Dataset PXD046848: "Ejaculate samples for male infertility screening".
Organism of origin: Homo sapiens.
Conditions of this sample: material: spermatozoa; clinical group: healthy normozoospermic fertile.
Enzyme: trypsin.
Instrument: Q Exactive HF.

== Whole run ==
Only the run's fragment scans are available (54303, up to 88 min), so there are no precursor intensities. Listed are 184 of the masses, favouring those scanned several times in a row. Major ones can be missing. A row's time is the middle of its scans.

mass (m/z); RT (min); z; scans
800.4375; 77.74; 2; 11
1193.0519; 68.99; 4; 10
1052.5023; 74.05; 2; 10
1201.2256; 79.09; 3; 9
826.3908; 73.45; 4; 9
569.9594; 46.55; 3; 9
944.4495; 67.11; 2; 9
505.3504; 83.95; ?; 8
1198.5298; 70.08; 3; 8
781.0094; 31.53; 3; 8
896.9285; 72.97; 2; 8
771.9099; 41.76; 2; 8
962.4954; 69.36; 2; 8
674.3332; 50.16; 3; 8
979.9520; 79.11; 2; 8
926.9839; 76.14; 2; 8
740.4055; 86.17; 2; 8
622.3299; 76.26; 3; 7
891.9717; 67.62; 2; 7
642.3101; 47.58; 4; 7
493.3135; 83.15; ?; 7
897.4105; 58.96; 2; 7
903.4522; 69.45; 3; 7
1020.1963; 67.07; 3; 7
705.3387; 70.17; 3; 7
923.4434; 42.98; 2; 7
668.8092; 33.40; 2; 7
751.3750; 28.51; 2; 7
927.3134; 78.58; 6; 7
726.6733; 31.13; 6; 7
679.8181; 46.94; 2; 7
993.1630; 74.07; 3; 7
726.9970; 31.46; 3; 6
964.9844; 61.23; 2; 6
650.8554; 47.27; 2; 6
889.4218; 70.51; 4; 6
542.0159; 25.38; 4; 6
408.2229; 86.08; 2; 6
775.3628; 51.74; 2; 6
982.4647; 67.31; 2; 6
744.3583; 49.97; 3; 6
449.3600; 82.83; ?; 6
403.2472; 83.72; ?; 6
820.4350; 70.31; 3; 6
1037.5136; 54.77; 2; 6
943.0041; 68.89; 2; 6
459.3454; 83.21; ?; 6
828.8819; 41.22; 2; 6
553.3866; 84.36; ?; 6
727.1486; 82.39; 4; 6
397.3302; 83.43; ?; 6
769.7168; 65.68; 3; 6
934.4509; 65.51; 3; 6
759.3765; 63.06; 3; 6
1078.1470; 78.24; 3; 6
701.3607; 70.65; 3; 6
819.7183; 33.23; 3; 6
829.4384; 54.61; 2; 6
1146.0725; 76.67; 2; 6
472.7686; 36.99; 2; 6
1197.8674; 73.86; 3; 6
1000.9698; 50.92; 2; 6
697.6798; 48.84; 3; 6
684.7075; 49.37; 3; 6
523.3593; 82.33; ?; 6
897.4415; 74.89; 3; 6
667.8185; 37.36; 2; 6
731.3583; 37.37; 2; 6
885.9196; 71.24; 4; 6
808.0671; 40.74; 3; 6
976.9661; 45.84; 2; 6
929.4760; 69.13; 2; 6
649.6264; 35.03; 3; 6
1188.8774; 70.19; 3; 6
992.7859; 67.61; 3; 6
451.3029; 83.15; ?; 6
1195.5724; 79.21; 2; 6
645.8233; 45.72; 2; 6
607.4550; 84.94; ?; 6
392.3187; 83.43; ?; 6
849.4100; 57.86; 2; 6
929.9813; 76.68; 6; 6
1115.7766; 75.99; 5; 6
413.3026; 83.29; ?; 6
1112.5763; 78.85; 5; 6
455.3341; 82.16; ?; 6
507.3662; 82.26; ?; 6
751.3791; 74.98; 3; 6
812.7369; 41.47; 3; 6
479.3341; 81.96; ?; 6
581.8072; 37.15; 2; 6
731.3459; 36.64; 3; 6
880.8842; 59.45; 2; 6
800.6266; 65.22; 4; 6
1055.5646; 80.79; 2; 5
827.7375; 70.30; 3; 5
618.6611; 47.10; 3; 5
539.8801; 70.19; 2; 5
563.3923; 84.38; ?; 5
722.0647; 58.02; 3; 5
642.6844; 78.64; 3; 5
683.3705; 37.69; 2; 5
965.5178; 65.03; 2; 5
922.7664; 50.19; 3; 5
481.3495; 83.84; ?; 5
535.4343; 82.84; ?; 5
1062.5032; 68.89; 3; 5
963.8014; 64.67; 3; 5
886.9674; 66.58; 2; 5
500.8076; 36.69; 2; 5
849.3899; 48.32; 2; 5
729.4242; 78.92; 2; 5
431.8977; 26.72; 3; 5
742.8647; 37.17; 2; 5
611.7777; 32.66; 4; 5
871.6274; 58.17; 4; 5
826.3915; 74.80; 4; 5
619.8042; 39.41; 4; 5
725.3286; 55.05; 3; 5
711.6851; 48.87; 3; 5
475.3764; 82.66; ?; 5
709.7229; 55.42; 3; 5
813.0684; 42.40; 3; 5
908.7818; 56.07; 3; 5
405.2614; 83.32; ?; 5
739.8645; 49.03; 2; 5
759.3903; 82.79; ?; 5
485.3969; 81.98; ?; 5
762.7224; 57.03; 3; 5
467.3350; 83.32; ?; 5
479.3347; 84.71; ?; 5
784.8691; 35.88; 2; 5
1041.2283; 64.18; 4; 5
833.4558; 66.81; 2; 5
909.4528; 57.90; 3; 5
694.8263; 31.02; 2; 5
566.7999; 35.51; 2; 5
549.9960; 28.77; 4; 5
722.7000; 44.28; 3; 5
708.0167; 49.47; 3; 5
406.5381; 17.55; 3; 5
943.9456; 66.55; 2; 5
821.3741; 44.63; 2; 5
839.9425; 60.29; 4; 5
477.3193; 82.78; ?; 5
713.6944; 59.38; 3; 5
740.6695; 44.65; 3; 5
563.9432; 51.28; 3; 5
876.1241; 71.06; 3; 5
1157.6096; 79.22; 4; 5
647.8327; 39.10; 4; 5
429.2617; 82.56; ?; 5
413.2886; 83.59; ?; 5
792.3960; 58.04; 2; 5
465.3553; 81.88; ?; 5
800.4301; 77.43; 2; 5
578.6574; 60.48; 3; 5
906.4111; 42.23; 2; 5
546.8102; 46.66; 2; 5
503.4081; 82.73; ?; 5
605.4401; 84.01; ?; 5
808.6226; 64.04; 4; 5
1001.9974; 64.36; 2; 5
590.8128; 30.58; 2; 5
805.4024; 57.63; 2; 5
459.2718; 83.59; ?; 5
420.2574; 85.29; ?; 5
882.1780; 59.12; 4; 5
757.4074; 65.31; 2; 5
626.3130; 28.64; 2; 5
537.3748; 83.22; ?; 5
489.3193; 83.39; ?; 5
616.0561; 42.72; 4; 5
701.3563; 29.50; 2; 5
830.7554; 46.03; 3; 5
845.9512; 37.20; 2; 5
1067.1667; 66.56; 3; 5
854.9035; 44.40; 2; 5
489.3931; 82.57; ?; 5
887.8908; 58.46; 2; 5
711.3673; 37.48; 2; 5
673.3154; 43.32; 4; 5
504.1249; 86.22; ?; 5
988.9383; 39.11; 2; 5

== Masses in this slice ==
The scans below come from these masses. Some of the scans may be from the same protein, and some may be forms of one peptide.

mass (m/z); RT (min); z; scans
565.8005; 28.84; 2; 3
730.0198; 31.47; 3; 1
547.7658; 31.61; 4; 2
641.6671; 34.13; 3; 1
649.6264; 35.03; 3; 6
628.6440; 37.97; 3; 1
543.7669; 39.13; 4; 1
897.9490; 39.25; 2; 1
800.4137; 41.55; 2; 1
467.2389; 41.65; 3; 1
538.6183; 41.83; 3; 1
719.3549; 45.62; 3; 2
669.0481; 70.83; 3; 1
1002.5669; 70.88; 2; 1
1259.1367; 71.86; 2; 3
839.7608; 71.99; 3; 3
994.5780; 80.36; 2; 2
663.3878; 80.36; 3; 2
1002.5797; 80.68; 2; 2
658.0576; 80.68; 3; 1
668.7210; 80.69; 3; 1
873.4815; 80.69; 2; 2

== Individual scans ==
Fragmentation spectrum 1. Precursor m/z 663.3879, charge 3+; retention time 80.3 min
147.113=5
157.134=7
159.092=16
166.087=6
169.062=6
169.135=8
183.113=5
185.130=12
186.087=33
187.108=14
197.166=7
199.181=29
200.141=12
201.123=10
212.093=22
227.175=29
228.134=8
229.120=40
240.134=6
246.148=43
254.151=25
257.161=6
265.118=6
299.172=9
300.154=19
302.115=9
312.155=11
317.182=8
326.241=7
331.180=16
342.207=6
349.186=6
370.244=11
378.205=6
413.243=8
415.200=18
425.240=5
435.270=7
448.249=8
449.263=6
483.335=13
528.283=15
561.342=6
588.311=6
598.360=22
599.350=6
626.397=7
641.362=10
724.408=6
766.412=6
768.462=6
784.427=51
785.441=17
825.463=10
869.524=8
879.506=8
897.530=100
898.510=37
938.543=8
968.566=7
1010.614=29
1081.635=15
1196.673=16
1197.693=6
Identified fragments: 147.113 y1, 349.186 y2, 448.249 y3, 561.342 y4, 724.408 y5, 825.463 y6, 938.543 y7, 227.175 b2, 326.241 b3, 626.397 b6, 331.180 y2-H2O, 199.181 a2, 159.092 Imm-W
Peptide call: ILVVSNPVDILTYIVW[Oxidation]K
Match confidence: 40%
Competing matches: none
Protein: L-lactate dehydrogenase C chain (LDHC, P07864), if the peptide is right

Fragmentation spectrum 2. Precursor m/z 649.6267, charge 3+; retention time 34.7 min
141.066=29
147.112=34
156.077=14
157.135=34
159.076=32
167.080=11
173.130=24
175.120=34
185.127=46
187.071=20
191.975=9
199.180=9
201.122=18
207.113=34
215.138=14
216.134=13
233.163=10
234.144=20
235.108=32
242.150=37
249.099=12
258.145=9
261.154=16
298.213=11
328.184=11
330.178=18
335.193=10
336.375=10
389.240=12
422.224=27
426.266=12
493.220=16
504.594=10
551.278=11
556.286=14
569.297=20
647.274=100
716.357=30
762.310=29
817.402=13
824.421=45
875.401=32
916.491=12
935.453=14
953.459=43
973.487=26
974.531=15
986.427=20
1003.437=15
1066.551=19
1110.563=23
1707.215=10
Identified fragments: 147.112 y1, 234.144 y2, 335.193 y3, 422.224 y4, 569.297 y5, 716.357 y6, 916.491 y8, 973.487 y9, 1110.563 y10, 187.071 b2, 216.134 y2-H2O, 551.278 y5-H2O, 159.076 a2, 258.145 int GSL
Peptide call: GEM[Oxidation]M[Oxidation]DLQHGSLFFSTSK
Match confidence: 99%
Competing matches: none
Protein: L-lactate dehydrogenase C chain (LDHC, P07864)

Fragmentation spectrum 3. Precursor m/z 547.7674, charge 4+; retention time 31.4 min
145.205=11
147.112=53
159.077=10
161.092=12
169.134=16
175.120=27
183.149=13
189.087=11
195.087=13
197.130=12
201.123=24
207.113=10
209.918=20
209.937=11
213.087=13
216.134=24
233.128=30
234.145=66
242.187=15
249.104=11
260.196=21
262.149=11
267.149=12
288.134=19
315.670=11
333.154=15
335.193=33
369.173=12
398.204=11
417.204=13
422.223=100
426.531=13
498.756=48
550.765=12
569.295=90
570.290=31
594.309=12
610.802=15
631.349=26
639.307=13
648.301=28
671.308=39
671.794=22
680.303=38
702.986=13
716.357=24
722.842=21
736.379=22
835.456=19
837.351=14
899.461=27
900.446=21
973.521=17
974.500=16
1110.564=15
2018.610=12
Relative to scan 2, this peptide measures about 241.18 Da heavier. The peaks in common include scan 2's y1, y2, y3, y4, y5, y6 and y10.
Identified fragments: 147.112 y1, 234.145 y2, 335.193 y3, 422.223 y4, 569.295 y5, 716.357 y6, 1110.564 y10, 242.187 b2, 837.351 b7, 680.303 b12++, 216.134 y2-H2O, 899.461 y8-NH3, 610.802 y11-H2O++, 671.308 b12-H2O++, 671.794 b12-NH3++, 161.092 int ST-CO, 189.087 int ST, 195.087 int HG, 201.123 int SL
Peptide call: LKGEM[Oxidation]M[Oxidation]DLQHGSLFFSTSK
Match confidence: 99%
Competing matches: none
Protein: L-lactate dehydrogenase C chain (LDHC, P07864)

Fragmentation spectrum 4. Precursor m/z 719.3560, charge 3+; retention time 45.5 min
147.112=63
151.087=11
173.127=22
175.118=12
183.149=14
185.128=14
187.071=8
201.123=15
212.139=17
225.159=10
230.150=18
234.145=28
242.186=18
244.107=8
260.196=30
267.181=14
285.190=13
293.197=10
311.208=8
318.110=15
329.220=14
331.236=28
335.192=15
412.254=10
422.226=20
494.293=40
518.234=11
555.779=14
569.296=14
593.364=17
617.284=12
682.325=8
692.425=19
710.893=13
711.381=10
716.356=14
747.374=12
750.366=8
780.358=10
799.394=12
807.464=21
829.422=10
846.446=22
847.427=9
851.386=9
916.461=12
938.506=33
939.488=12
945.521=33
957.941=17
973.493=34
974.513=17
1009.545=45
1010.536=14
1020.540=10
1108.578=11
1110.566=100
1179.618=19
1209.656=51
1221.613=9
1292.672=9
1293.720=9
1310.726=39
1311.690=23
Against scan 3, the neutral mass is about 31.99 Da lighter. The peaks in common include scan 3's b2, y1, y2, y3, y4, y5, y6 and y10.
Identified fragments: 147.112 y1, 234.145 y2, 335.192 y3, 422.226 y4, 569.296 y5, 716.356 y6, 916.461 y8, 973.493 y9, 1110.566 y10, 555.779 y10++, 799.394 y14++, 957.941 y17++, 242.186 b2, 1221.613 y11-NH3, 225.159 b2-NH3, 318.110 int GEM
Peptide call: LKGEMMDLQHGSLFFSTSK
Match confidence: 99%
Competing matches: none
Protein: L-lactate dehydrogenase C chain (LDHC, P07864)
Likely co-fragmented peptide: KTVTAMDVVYALK, 2+, precursor 719.90. Ions: 230.150 b2, 260.196 y2, 329.220 b3, 331.236 y3, 494.293 y4, 593.364 y5, 747.374 b7, 807.464 y7, 938.506 y8, 1209.656 y11

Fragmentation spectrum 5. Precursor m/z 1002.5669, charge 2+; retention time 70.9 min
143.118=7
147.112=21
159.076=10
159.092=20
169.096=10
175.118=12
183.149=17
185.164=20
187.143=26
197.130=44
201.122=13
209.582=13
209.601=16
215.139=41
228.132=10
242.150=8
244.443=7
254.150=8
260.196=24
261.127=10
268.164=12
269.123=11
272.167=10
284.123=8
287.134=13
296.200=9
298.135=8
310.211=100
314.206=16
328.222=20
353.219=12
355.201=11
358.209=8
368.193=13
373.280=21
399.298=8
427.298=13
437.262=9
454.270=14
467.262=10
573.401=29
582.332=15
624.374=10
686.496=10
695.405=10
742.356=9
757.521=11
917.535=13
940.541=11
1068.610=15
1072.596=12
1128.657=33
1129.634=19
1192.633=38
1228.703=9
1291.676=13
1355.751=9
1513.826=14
Identified fragments: 147.112 y1, 260.196 y2, 373.280 y3, 573.401 y5, 757.521 y7, 917.535 y8, 1192.633 y11, 215.139 b2, 328.222 b3, 427.298 b4, 197.130 b2-H2O, 310.211 b3-H2O, 624.374 b7-H2O, 695.405 b8-H2O, 187.143 a2, 399.298 a4, 159.076 int GT, 201.122 int IS, 228.132 int GAV, 287.134 int GTGA, 314.206 int TIV
Peptide call: ITIVGTGAVGM[Oxidation]AC[Carbamidomethyl]AISILLK
Match confidence: 99%
Competing matches: none
Protein: L-lactate dehydrogenase C chain (LDHC, P07864)

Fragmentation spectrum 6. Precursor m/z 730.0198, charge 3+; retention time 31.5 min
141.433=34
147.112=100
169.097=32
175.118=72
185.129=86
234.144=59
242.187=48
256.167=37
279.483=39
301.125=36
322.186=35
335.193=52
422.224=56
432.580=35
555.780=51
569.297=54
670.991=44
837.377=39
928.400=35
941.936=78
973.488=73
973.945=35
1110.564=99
The same neutral mass as scan 3, at another charge and at about the same time. Shared peaks include that scan's b2, y1, y2, y3, y4, y5 and y10.
Identified fragments: 147.112 y1, 234.144 y2, 335.193 y3, 422.224 y4, 569.297 y5, 973.488 y9, 1110.564 y10, 555.780 y10++, 973.945 y17++, 242.187 b2, 941.936 y17-CH4SO++
Peptide call: LKGEM[Oxidation]M[Oxidation]DLQHGSLFFSTSK
Match confidence: 90%
Competing matches: none
Protein: L-lactate dehydrogenase C chain (LDHC, P07864)

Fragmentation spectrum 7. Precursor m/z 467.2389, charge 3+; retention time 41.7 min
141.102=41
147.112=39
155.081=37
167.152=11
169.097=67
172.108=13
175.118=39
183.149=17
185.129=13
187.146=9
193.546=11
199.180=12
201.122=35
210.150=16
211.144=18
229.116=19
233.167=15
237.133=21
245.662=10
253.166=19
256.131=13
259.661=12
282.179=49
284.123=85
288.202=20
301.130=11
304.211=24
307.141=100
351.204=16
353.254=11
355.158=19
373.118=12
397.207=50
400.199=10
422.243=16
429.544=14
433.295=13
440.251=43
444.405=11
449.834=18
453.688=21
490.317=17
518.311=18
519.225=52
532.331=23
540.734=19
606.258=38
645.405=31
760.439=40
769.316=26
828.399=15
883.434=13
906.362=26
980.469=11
Identified fragments: 147.112 y1, 307.141 y2, 519.225 y4, 606.258 y5, 769.316 y6, 906.362 y7, 453.688 y7++, 429.544 y11+++, 211.144 b2, 282.179 b3, 183.149 a2, 373.118 int PDC[Carbamidomethyl], 400.199 int VHY, 518.311 int PAIVH
Peptide call: IPAIVHYSPDC[Carbamidomethyl]K
Match confidence: 99%
Competing matches: none
Protein: L-lactate dehydrogenase C chain (LDHC, P07864)

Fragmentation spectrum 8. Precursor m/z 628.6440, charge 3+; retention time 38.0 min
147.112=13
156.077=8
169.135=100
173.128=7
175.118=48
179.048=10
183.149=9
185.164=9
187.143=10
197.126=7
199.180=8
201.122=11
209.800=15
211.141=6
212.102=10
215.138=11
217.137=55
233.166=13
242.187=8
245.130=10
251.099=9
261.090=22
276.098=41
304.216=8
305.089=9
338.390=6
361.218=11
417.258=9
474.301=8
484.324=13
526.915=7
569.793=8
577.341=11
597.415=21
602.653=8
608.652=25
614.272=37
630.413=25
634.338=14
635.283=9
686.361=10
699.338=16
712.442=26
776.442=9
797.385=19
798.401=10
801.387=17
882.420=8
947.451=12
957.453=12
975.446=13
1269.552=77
Identified fragments: 175.118 y1, 361.218 y3, 474.301 y4, 634.338 y5, 797.385 y6, 1269.552 y10, 635.283 y10++, 699.338 y11++, 245.130 b2, 217.137 a2
Peptide call: LMELKPNTC[Carbamidomethyl]YC[Carbamidomethyl]LSVR
Match confidence: 99%
Competing matches: none
Protein: Fibronectin type III domain-containing protein 8 (FNDC8, Q8TC99)

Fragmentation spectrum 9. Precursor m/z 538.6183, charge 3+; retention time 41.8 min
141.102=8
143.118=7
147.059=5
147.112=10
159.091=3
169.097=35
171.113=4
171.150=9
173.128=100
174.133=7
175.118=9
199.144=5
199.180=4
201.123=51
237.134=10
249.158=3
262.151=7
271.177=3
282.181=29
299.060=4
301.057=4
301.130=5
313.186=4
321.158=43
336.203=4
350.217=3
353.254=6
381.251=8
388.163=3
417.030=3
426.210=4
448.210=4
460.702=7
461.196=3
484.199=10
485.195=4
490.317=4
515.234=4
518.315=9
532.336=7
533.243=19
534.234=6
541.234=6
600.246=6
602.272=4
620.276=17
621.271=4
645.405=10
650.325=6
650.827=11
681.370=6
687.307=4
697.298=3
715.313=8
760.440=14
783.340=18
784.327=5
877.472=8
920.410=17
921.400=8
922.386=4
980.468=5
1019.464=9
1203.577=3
Identified fragments: 147.112 y1, 321.158 y2, 533.243 y4, 620.276 y5, 783.340 y6, 920.410 y7, 460.702 y7++, 1019.464 y8, 1203.577 y10, 650.827 y11++, 201.123 b2, 515.234 y4-H2O, 602.272 y5-H2O, 173.128 a2, 141.102 int PA-CO, 169.097 int PA, 237.134 int VH, 282.181 int IPA, 301.130 int HY, 381.251 int PAIV, 388.163 int HYS, 681.370 int PAIVHY, 174.133 a2 isotope
Peptide call: SIIPAIVHYSPDC[Propionamide]K
Match confidence: 90%
Competing matches: none
Protein: L-lactate dehydrogenase C chain (LDHC, P07864)

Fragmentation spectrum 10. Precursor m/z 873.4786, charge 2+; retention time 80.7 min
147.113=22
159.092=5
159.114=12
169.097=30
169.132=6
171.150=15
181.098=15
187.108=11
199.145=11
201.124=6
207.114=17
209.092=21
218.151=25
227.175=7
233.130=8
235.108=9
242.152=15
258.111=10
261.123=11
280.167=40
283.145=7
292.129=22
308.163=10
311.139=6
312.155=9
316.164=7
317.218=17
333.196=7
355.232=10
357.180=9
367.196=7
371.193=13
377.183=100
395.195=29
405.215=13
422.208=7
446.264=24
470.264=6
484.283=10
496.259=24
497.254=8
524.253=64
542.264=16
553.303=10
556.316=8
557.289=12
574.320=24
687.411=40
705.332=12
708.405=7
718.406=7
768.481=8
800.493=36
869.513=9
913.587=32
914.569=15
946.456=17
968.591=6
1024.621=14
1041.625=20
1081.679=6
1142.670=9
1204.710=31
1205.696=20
Identified fragments: 147.113 y1, 218.151 y2, 317.218 y3, 446.264 y4, 574.320 y5, 687.411 y6, 800.493 y7, 913.587 y8, 1041.625 y9, 1204.710 y10, 209.092 b2, 308.163 b3, 395.195 b4, 542.264 b5, 705.332 b6, 946.456 b8, 201.124 y2-NH3, 556.316 y5-H2O, 557.289 y5-NH3, 1024.621 y9-NH3, 377.183 b4-H2O, 524.253 b5-H2O, 181.098 a2, 280.167 a3, 159.114 int VS-CO, 169.097 int VS-H2O, 187.108 int VS, 207.114 int SF-CO, 227.175 int LL, 235.108 int SF, 242.152 int QL, 258.111 int QE, 283.145 int FY-CO, 292.129 int YQ, 311.139 int FY, 357.180 int QEV, 371.193 int LQE, 405.215 int YQL, 470.264 int LQEV, 484.283 int LLQE
Peptide call: [Gln->pyro-Glu]-QPVSFYQLLLQEVAK
Match confidence: 99%
Competing matches: none
Protein: Fibronectin type III domain-containing protein 8 (FNDC8, Q8TC99)

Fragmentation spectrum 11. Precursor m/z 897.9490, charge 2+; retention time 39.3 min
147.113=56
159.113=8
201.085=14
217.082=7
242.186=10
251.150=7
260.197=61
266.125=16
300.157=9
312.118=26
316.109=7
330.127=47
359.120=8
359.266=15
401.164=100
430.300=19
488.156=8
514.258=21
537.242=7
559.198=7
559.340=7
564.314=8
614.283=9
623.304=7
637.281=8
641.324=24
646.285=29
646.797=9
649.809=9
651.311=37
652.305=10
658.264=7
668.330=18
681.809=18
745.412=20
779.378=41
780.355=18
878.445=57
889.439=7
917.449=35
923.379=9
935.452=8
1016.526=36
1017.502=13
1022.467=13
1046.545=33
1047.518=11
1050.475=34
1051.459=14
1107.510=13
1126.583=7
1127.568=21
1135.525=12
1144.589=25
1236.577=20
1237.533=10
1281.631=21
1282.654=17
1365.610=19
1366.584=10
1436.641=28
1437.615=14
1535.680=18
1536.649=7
Identified fragments: 147.113 y1, 260.197 y2, 359.266 y3, 430.300 y4, 559.340 y5, 745.412 y7, 917.449 y9, 1016.526 y10, 1144.589 y11, 1281.631 y12, 641.324 y12++, 201.085 b2, 330.127 b3, 401.164 b4, 514.258 b5, 651.311 b6, 779.378 b7, 878.445 b8, 935.452 b9, 1050.475 b10, 1107.510 b11, 1365.610 b13, 1436.641 b14, 1535.680 b15, 242.186 y2-H2O, 1126.583 y11-H2O, 1127.568 y11-NH3, 312.118 b3-H2O, 889.439 parent-NH3++, 217.082 int SE, 251.150 int LH, 266.125 int HQ, 300.157 int EAV, 359.120 int GDGE
Peptide call: [Acetyl]-ASEALHQVGDGEEAVLK
Match confidence: 99%
Competing matches: none
Protein: Fibronectin type III domain-containing protein 8 (FNDC8, Q8TC99)

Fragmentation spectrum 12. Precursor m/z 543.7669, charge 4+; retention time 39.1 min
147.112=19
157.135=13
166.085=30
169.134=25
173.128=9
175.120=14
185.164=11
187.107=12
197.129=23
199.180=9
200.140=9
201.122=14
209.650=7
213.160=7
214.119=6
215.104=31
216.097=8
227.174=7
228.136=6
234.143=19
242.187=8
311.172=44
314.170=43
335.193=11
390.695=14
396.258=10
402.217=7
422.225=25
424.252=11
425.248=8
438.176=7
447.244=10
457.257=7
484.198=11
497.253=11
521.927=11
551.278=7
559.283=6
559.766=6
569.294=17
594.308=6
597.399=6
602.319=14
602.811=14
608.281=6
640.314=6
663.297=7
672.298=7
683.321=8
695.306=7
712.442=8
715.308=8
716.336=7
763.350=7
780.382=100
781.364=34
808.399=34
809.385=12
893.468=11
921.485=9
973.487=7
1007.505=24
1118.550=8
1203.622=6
Compared with scan 6, this peptide measures about 16.00 Da lighter. The peaks in common include that scan's b2, y1, y2, y3, y4, y5 and y9.
Identified fragments: 147.112 y1, 234.143 y2, 335.193 y3, 422.225 y4, 569.294 y5, 973.487 y9, 242.187 b2, 559.283 b5, 672.298 b12++, 551.278 y5-H2O, 663.297 b12-H2O++
Peptide call: LKGEMM[Oxidation]DLQHGSLFFSTSK
Match confidence: 75%
Competing matches: LKGEM[Oxidation]MDLQHGSLFFSTSK [15%]
These differ only in where the modification sits.
Protein: L-lactate dehydrogenase C chain (LDHC, P07864)

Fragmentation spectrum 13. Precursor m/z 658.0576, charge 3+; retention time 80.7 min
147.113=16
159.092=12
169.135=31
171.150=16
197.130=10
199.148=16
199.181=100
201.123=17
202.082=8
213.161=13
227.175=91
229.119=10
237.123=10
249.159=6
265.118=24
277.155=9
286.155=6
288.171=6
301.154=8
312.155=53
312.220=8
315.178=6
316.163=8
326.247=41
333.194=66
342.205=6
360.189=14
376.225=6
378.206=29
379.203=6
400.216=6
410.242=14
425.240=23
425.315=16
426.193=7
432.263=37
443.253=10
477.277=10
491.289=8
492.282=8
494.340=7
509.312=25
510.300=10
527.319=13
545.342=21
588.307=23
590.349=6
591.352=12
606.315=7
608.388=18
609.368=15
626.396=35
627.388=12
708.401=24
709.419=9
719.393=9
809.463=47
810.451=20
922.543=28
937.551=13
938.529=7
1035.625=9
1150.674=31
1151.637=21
Identified fragments: 147.113 y1, 333.194 y2, 432.263 y3, 545.342 y4, 708.401 y5, 809.463 y6, 922.543 y7, 1035.625 y8, 227.175 b2, 326.247 b3, 425.315 b4, 626.396 b6, 937.551 b9, 316.163 y2-NH3, 509.312 y8-H2O++, 494.340 b5-H2O, 608.388 b6-H2O, 609.368 b6-NH3, 199.181 a2, 169.135 int PV-CO, 197.130 int PV, 201.123 int DI-CO, 202.082 int SN, 213.161 int LV, 229.119 int DI, 237.123 int TY-CO, 249.159 int YI-CO, 265.118 int TY, 277.155 int YI, 286.155 int VW, 301.154 int VSN, 312.155 int PVD, 342.205 int DIL, 376.225 int YIV, 378.206 int LTY, 425.240 int PVDI, 443.253 int DILT, 477.277 int TYIV, 491.289 int ILTY, 159.092 Imm-W
Peptide call: ILVVSNPVDILTYIVWK
Match confidence: 99%
Competing matches: none
Protein: L-lactate dehydrogenase C chain (LDHC, P07864)

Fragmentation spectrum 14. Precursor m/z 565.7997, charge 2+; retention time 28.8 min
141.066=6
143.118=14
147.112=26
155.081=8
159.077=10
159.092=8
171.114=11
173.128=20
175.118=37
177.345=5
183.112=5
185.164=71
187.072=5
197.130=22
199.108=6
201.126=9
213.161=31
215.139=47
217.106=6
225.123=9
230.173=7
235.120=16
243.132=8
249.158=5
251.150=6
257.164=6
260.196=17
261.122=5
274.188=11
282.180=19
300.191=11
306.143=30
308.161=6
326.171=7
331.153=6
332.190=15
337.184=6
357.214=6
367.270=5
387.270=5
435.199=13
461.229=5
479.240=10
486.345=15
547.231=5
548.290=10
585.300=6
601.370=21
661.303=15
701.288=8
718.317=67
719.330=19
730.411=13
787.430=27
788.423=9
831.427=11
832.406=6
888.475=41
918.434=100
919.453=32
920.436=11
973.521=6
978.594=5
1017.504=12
Identified fragments: 175.118 y1, 435.199 y3, 661.303 y5, 331.153 y5++, 718.317 y6, 918.434 y8, 1017.504 y9, 213.161 b2, 300.191 b3, 701.288 y6-NH3, 282.180 b3-H2O, 185.164 a2, 357.214 int VSIG
Peptide call: IVSIGPEEMR
Match confidence: 99%
Competing matches: none
Protein: Fibronectin type III domain-containing protein 8 (FNDC8, Q8TC99)

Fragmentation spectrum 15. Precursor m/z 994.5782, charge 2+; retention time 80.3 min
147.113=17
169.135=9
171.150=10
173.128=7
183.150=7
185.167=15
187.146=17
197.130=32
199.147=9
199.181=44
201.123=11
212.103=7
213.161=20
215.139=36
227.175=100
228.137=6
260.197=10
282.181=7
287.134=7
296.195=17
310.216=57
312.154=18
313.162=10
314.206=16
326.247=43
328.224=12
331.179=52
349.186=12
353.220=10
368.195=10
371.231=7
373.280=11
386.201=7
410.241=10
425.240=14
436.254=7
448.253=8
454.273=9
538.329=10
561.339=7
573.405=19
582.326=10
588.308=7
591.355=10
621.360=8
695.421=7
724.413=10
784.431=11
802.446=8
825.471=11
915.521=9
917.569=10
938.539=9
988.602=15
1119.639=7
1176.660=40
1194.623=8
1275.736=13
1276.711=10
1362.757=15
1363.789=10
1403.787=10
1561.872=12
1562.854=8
Compared with scan 5, this peptide measures about 15.98 Da lighter. Shared peaks include that scan's b2, b3, y1, y2, y3 and y5. Shifted by that mass: that scan's y11 to 1176.660.
Identified fragments: 147.113 y1, 260.197 y2, 373.280 y3, 573.405 y5, 917.569 y8, 988.602 y9, 1119.639 y10, 1176.660 y11, 1275.736 y12, 1403.787 y14, 1561.872 y16, 215.139 b2, 328.224 b3, 197.130 b2-H2O, 310.216 b3-H2O, 695.421 b8-H2O, 187.146 a2, 228.137 int GAV, 371.231 int TIVG
Peptide call: ITIVGTGAVGMAC[Carbamidomethyl]AISILLK
Match confidence: 90%
Competing matches: none
Protein: L-lactate dehydrogenase C chain (LDHC, P07864)

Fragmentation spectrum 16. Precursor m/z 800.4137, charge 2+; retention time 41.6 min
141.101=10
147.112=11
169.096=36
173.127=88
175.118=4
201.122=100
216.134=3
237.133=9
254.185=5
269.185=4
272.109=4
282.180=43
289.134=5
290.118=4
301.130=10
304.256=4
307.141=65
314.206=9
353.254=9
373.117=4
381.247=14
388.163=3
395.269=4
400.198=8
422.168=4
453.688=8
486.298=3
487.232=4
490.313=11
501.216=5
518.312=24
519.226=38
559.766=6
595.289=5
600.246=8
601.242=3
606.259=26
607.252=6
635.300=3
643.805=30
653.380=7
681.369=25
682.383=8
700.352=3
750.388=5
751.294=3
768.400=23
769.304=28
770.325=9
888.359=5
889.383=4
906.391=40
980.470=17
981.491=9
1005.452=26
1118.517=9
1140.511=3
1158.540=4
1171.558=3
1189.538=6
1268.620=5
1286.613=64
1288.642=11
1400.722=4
Relative to scan 9, the neutral mass is about 14.02 Da lighter. Shared peaks include that scan's b2 and y1. Moved by the same mass: scan 9's y2 to 307.141, y4 to 519.226, y5 to 606.259, y6 to 769.304, y7 to 906.391.
Identified fragments: 147.112 y1, 307.141 y2, 422.168 y3, 519.226 y4, 606.259 y5, 769.304 y6, 906.391 y7, 453.688 y7++, 1005.452 y8, 1118.517 y9, 559.766 y9++, 1189.538 y10, 595.289 y10++, 1286.613 y11, 643.805 y11++, 700.352 y12++, 201.122 b2, 314.206 b3, 289.134 y2-H2O, 290.118 y2-NH3, 501.216 y4-H2O, 751.294 y6-H2O, 888.359 y7-H2O, 1171.558 y10-H2O, 1268.620 y11-H2O, 635.300 y11-NH3++, 173.127 a2, 141.101 int PA-CO, 169.096 int PA, 237.133 int VH, 282.180 int IPA, 301.130 int HY, 373.117 int PDC[Carbamidomethyl], 381.247 int PAIV, 400.198 int VHY, 681.369 int PAIVHY
Peptide call: SIIPAIVHYSPDC[Carbamidomethyl]K
Match confidence: 99%
Competing matches: none
Protein: L-lactate dehydrogenase C chain (LDHC, P07864)

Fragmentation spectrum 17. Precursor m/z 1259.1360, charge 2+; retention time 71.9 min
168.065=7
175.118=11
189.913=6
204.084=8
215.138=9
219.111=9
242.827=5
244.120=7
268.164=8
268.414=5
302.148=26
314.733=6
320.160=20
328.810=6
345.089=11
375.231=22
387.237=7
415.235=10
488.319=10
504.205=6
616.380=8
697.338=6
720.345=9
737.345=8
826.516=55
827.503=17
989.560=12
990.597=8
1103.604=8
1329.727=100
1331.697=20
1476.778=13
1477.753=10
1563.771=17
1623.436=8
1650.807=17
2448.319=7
Identified fragments: 175.118 y1, 375.231 y3, 488.319 y4, 616.380 y5, 826.516 y7, 989.560 y8, 1103.604 y9, 1329.727 y11, 1476.778 y12, 1650.807 y14, 219.111 b2, 320.160 b3, 720.345 b7, 302.148 b3-H2O, 415.235 b4-H2O, 215.138 int TL, 504.205 int PENY
Peptide call: FATLATDFSSFPENYPIQITVR
Match confidence: 99%
Competing matches: none
Protein: Fibronectin type III domain-containing protein 8 (FNDC8, Q8TC99)

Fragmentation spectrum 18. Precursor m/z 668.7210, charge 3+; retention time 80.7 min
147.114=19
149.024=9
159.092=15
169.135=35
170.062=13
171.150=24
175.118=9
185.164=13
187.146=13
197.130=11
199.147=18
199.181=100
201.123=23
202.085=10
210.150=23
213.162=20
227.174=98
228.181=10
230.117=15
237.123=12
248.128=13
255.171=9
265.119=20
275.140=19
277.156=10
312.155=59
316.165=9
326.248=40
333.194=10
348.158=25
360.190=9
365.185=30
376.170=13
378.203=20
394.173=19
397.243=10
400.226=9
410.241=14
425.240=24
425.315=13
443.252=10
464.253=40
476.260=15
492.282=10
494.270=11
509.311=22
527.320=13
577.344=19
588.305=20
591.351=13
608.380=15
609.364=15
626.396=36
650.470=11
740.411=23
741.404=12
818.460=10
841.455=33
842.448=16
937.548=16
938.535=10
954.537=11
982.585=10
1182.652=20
Relative to scan 13, this peptide measures about 31.99 Da heavier. The peaks in common include that scan's b2, b3, b4, b6, b9 and y1. Shifted by that mass: scan 13's y2 to 365.185, y3 to 464.253, y4 to 577.344, y6 to 841.455, y7 to 954.537.
Identified fragments: 147.114 y1, 365.185 y2, 464.253 y3, 577.344 y4, 740.411 y5, 841.455 y6, 954.537 y7, 1182.652 y9, 227.174 b2, 326.248 b3, 425.315 b4, 626.396 b6, 937.548 b9, 348.158 y2-NH3, 608.380 b6-H2O, 609.364 b6-NH3, 199.181 a2, 169.135 int PV-CO, 171.150 int VV-CO, 197.130 int PV, 199.147 int VV, 202.085 int SN, 213.162 int LV, 265.119 int TY, 277.156 int YI, 400.226 int VVSN, 443.252 int DILT, 159.092 Imm-W
Peptide call: ILVVSNPVDILTYIVW[Dioxidation]K
Match confidence: 90%
Competing matches: none
Protein: L-lactate dehydrogenase C chain (LDHC, P07864)

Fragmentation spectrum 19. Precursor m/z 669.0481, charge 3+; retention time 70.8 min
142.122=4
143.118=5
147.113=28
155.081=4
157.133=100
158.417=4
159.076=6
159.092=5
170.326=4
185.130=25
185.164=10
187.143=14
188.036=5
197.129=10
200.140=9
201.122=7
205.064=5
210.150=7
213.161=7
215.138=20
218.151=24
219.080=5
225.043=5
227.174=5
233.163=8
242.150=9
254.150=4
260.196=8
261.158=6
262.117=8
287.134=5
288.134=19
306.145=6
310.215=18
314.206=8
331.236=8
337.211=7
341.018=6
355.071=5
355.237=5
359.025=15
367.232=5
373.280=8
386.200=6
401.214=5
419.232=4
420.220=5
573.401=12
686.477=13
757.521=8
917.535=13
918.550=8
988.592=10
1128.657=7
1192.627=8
Identified fragments: 147.113 y1, 260.196 y2, 373.280 y3, 187.143 y3++, 573.401 y5, 686.477 y6, 757.521 y7, 917.535 y8, 988.592 y9, 1192.627 y11, 215.138 b2, 197.129 b2-H2O, 310.215 b3-H2O, 287.134 int GTGA, 314.206 int TIV
Peptide call: ITIVGTGAVGM[Oxidation]AC[Carbamidomethyl]AISILLK via the M+1 peak
Match confidence: 99%
Competing matches: none
Protein: L-lactate dehydrogenase C chain (LDHC, P07864)

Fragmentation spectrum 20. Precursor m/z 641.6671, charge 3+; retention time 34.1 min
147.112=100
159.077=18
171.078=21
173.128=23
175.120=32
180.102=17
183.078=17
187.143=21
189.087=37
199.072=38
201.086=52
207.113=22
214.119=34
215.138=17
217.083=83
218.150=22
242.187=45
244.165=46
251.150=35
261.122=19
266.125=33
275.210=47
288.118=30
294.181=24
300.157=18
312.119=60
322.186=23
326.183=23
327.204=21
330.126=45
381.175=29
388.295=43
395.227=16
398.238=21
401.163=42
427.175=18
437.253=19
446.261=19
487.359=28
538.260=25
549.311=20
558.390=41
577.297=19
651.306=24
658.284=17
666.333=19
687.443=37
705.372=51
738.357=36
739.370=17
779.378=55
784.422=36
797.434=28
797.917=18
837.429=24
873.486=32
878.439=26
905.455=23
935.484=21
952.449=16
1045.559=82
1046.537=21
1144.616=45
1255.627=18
Compared with scan 11, this peptide measures about 128.10 Da heavier. The peaks in common include scan 11's b2, b3, b4, b6, b7, b8 and y1. Shifted by that mass: that scan's y2 to 388.295 (y3 here), y3 to 487.359 (y4 here), y4 to 558.390 (y5 here), y5 to 687.443 (y6 here), y9 to 1045.559 (y10 here).
Identified fragments: 147.112 y1, 275.210 y2, 388.295 y3, 487.359 y4, 558.390 y5, 687.443 y6, 437.253 y8++, 1045.559 y10, 1144.616 y11, 705.372 y13++, 797.434 y15++, 905.455 y17++, 201.086 b2, 330.126 b3, 401.163 b4, 651.306 b6, 779.378 b7, 878.439 b8, 183.078 b2-H2O, 312.119 b3-H2O, 381.175 b7-H2O++, 189.087 int SE-CO, 199.072 int SE-H2O, 217.083 int SE, 242.187 int LK, 251.150 int LH, 266.125 int HQ, 288.118 int SEA, 300.157 int EAV, 322.186 int ALH
Peptide call: [Acetyl]-ASEALHQVGDGEEAVLKK
Match confidence: 99%
Competing matches: none
Protein: Fibronectin type III domain-containing protein 8 (FNDC8, Q8TC99)

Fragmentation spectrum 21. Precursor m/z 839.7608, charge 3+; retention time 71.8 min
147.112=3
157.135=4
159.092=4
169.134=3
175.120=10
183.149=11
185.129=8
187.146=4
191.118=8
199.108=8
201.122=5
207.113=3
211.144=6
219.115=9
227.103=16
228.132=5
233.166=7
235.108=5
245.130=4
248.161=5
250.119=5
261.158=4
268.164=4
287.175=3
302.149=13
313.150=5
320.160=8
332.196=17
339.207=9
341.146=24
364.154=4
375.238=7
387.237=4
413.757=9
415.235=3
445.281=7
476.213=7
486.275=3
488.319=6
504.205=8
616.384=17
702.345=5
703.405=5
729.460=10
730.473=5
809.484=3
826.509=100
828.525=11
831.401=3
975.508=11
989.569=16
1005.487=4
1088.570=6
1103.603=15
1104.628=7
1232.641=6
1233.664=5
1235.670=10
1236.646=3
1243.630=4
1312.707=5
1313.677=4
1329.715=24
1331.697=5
Same neutral mass as scan 17, at another charge and at about the same time. The peaks in common include that scan's y1, y3, y4, y5, y7, y8, y9 and y11.
Identified fragments: 175.120 y1, 375.238 y3, 488.319 y4, 616.384 y5, 729.460 y6, 826.509 y7, 413.757 y7++, 989.569 y8, 1103.603 y9, 1232.641 y10, 1329.715 y11, 219.115 b2, 320.160 b3, 809.484 y7-NH3, 1312.707 y11-NH3, 302.149 b3-H2O, 415.235 b4-H2O, 486.275 b5-H2O, 702.345 b7-H2O, 191.118 a2, 157.135 int LA-CO, 183.149 int PI-CO, 185.129 int LA, 199.108 int PE-CO, 201.122 int TV, 207.113 int FS-CO, 211.144 int PI, 227.103 int PE, 235.108 int FS, 245.130 int FP, 341.146 int PEN, 504.205 int PENY
Peptide call: FATLATDFSSFPENYPIQITVR
Match confidence: 99%
Competing matches: none
Protein: Fibronectin type III domain-containing protein 8 (FNDC8, Q8TC99)

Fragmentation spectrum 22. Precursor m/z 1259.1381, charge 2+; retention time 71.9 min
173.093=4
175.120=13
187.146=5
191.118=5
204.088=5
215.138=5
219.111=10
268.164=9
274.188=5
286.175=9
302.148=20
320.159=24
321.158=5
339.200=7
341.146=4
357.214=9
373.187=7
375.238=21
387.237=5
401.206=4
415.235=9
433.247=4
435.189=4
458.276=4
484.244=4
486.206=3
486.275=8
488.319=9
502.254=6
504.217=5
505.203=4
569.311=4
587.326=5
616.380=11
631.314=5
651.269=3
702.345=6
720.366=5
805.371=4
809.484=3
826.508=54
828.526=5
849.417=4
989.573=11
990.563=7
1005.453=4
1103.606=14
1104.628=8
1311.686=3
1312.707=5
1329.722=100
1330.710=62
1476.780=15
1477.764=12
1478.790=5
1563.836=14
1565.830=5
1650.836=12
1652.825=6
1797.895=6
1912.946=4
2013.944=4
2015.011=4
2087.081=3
Same neutral mass as scan 21, in a different charge state and at about the same time. Shared peaks include that scan's y1, y3, y4, y5, y7, y8, y9 and y11.
Identified fragments: 175.120 y1, 274.188 y2, 375.238 y3, 488.319 y4, 616.380 y5, 826.508 y7, 989.573 y8, 1103.606 y9, 1329.722 y11, 1476.780 y12, 1563.836 y13, 1650.836 y14, 1797.895 y15, 1912.946 y16, 219.111 b2, 320.159 b3, 433.247 b4, 720.366 b7, 809.484 y7-NH3, 1311.686 y11-H2O, 1312.707 y11-NH3, 302.148 b3-H2O, 415.235 b4-H2O, 486.275 b5-H2O, 587.326 b6-H2O, 702.345 b7-H2O, 849.417 b8-H2O, 191.118 a2, 173.093 int AT, 187.146 int TL-CO, 215.138 int TL, 268.164 int ATL-H2O, 286.175 int ATL, 339.200 int PIQ, 341.146 int PEN, 357.214 int ATLA, 401.206 int LATD, 435.189 int ATDF
Peptide call: FATLATDFSSFPENYPIQITVR
Match confidence: 99%
Competing matches: none
Protein: Fibronectin type III domain-containing protein 8 (FNDC8, Q8TC99)

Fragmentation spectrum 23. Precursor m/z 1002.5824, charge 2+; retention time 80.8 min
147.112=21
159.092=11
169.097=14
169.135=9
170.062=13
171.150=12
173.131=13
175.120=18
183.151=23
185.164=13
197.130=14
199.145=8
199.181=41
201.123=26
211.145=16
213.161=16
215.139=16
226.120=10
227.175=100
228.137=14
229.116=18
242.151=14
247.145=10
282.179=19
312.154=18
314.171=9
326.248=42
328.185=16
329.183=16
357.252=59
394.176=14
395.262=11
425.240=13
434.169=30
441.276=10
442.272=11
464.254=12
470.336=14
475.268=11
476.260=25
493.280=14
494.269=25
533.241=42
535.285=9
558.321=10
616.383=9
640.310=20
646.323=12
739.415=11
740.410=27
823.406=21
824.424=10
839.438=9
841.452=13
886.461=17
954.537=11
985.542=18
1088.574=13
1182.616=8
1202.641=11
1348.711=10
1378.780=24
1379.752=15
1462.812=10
Same neutral mass as scan 18, at another charge and at about the same time. The peaks in common include scan 18's b2, b3, y1, y3, y5, y6 and y7.
Identified fragments: 147.112 y1, 464.254 y3, 740.410 y5, 841.452 y6, 954.537 y7, 1378.780 y11, 227.175 b2, 326.248 b3, 824.424 y6-NH3, 199.181 a2, 425.240 int PVDI, 441.276 int VDIL, 159.092 Imm-W
Peptide call: ILVVSNPVDILTYIVW[Dioxidation]K
Match confidence: 85%
Competing matches: none
Protein: L-lactate dehydrogenase C chain (LDHC, P07864)

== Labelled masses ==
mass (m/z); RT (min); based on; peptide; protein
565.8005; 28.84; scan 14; IVSIGPEEMR; FNDC8
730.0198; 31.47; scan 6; LKGEM[Oxidation]M[Oxidation]DLQHGSLFFSTSK; LDHC
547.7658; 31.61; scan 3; LKGEM[Oxidation]M[Oxidation]DLQHGSLFFSTSK; LDHC
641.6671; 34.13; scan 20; [Acetyl]-ASEALHQVGDGEEAVLKK; FNDC8
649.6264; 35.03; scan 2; GEM[Oxidation]M[Oxidation]DLQHGSLFFSTSK; LDHC
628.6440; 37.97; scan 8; LMELKPNTC[Carbamidomethyl]YC[Carbamidomethyl]LSVR; FNDC8
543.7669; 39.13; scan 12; LKGEMM[Oxidation]DLQHGSLFFSTSK (site uncertain); LDHC
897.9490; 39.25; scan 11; [Acetyl]-ASEALHQVGDGEEAVLK; FNDC8
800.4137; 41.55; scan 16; SIIPAIVHYSPDC[Carbamidomethyl]K; LDHC
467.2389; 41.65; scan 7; IPAIVHYSPDC[Carbamidomethyl]K; LDHC
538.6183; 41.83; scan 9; SIIPAIVHYSPDC[Propionamide]K; LDHC
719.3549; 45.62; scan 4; LKGEMMDLQHGSLFFSTSK; LDHC
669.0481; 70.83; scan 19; ITIVGTGAVGM[Oxidation]AC[Carbamidomethyl]AISILLK via the M+1 peak; LDHC
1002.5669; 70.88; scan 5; ITIVGTGAVGM[Oxidation]AC[Carbamidomethyl]AISILLK; LDHC
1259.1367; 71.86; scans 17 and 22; FATLATDFSSFPENYPIQITVR; FNDC8
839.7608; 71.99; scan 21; FATLATDFSSFPENYPIQITVR; FNDC8
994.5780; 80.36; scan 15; ITIVGTGAVGMAC[Carbamidomethyl]AISILLK; LDHC
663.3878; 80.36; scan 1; ILVVSNPVDILTYIVW[Oxidation]K (only a guess); LDHC, if the peptide is right
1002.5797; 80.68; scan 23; ILVVSNPVDILTYIVW[Dioxidation]K; LDHC
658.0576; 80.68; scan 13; ILVVSNPVDILTYIVWK; LDHC
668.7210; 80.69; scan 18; ILVVSNPVDILTYIVW[Dioxidation]K; LDHC
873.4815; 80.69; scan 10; [Gln->pyro-Glu]-QPVSFYQLLLQEVAK; FNDC8

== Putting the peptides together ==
- Scans 2, 3, 4, 5, 6, 7, 9, 12, 13, 15, 16, 18, 19 and 23: 6 peptides of L-lactate dehydrogenase C chain (LDHC, P07864). These scans cover residues 23-42, 58-76 and 119-149 of its 332 residues. Scan 1 may belong here too.
- Scans 8, 10, 11, 14, 17, 20, 21 and 22: 6 peptides of Fibronectin type III domain-containing protein 8 (FNDC8, Q8TC99). These scans cover residues 2-19, 205-219, 245-259, 275-296 and 304-313 of its 324 residues.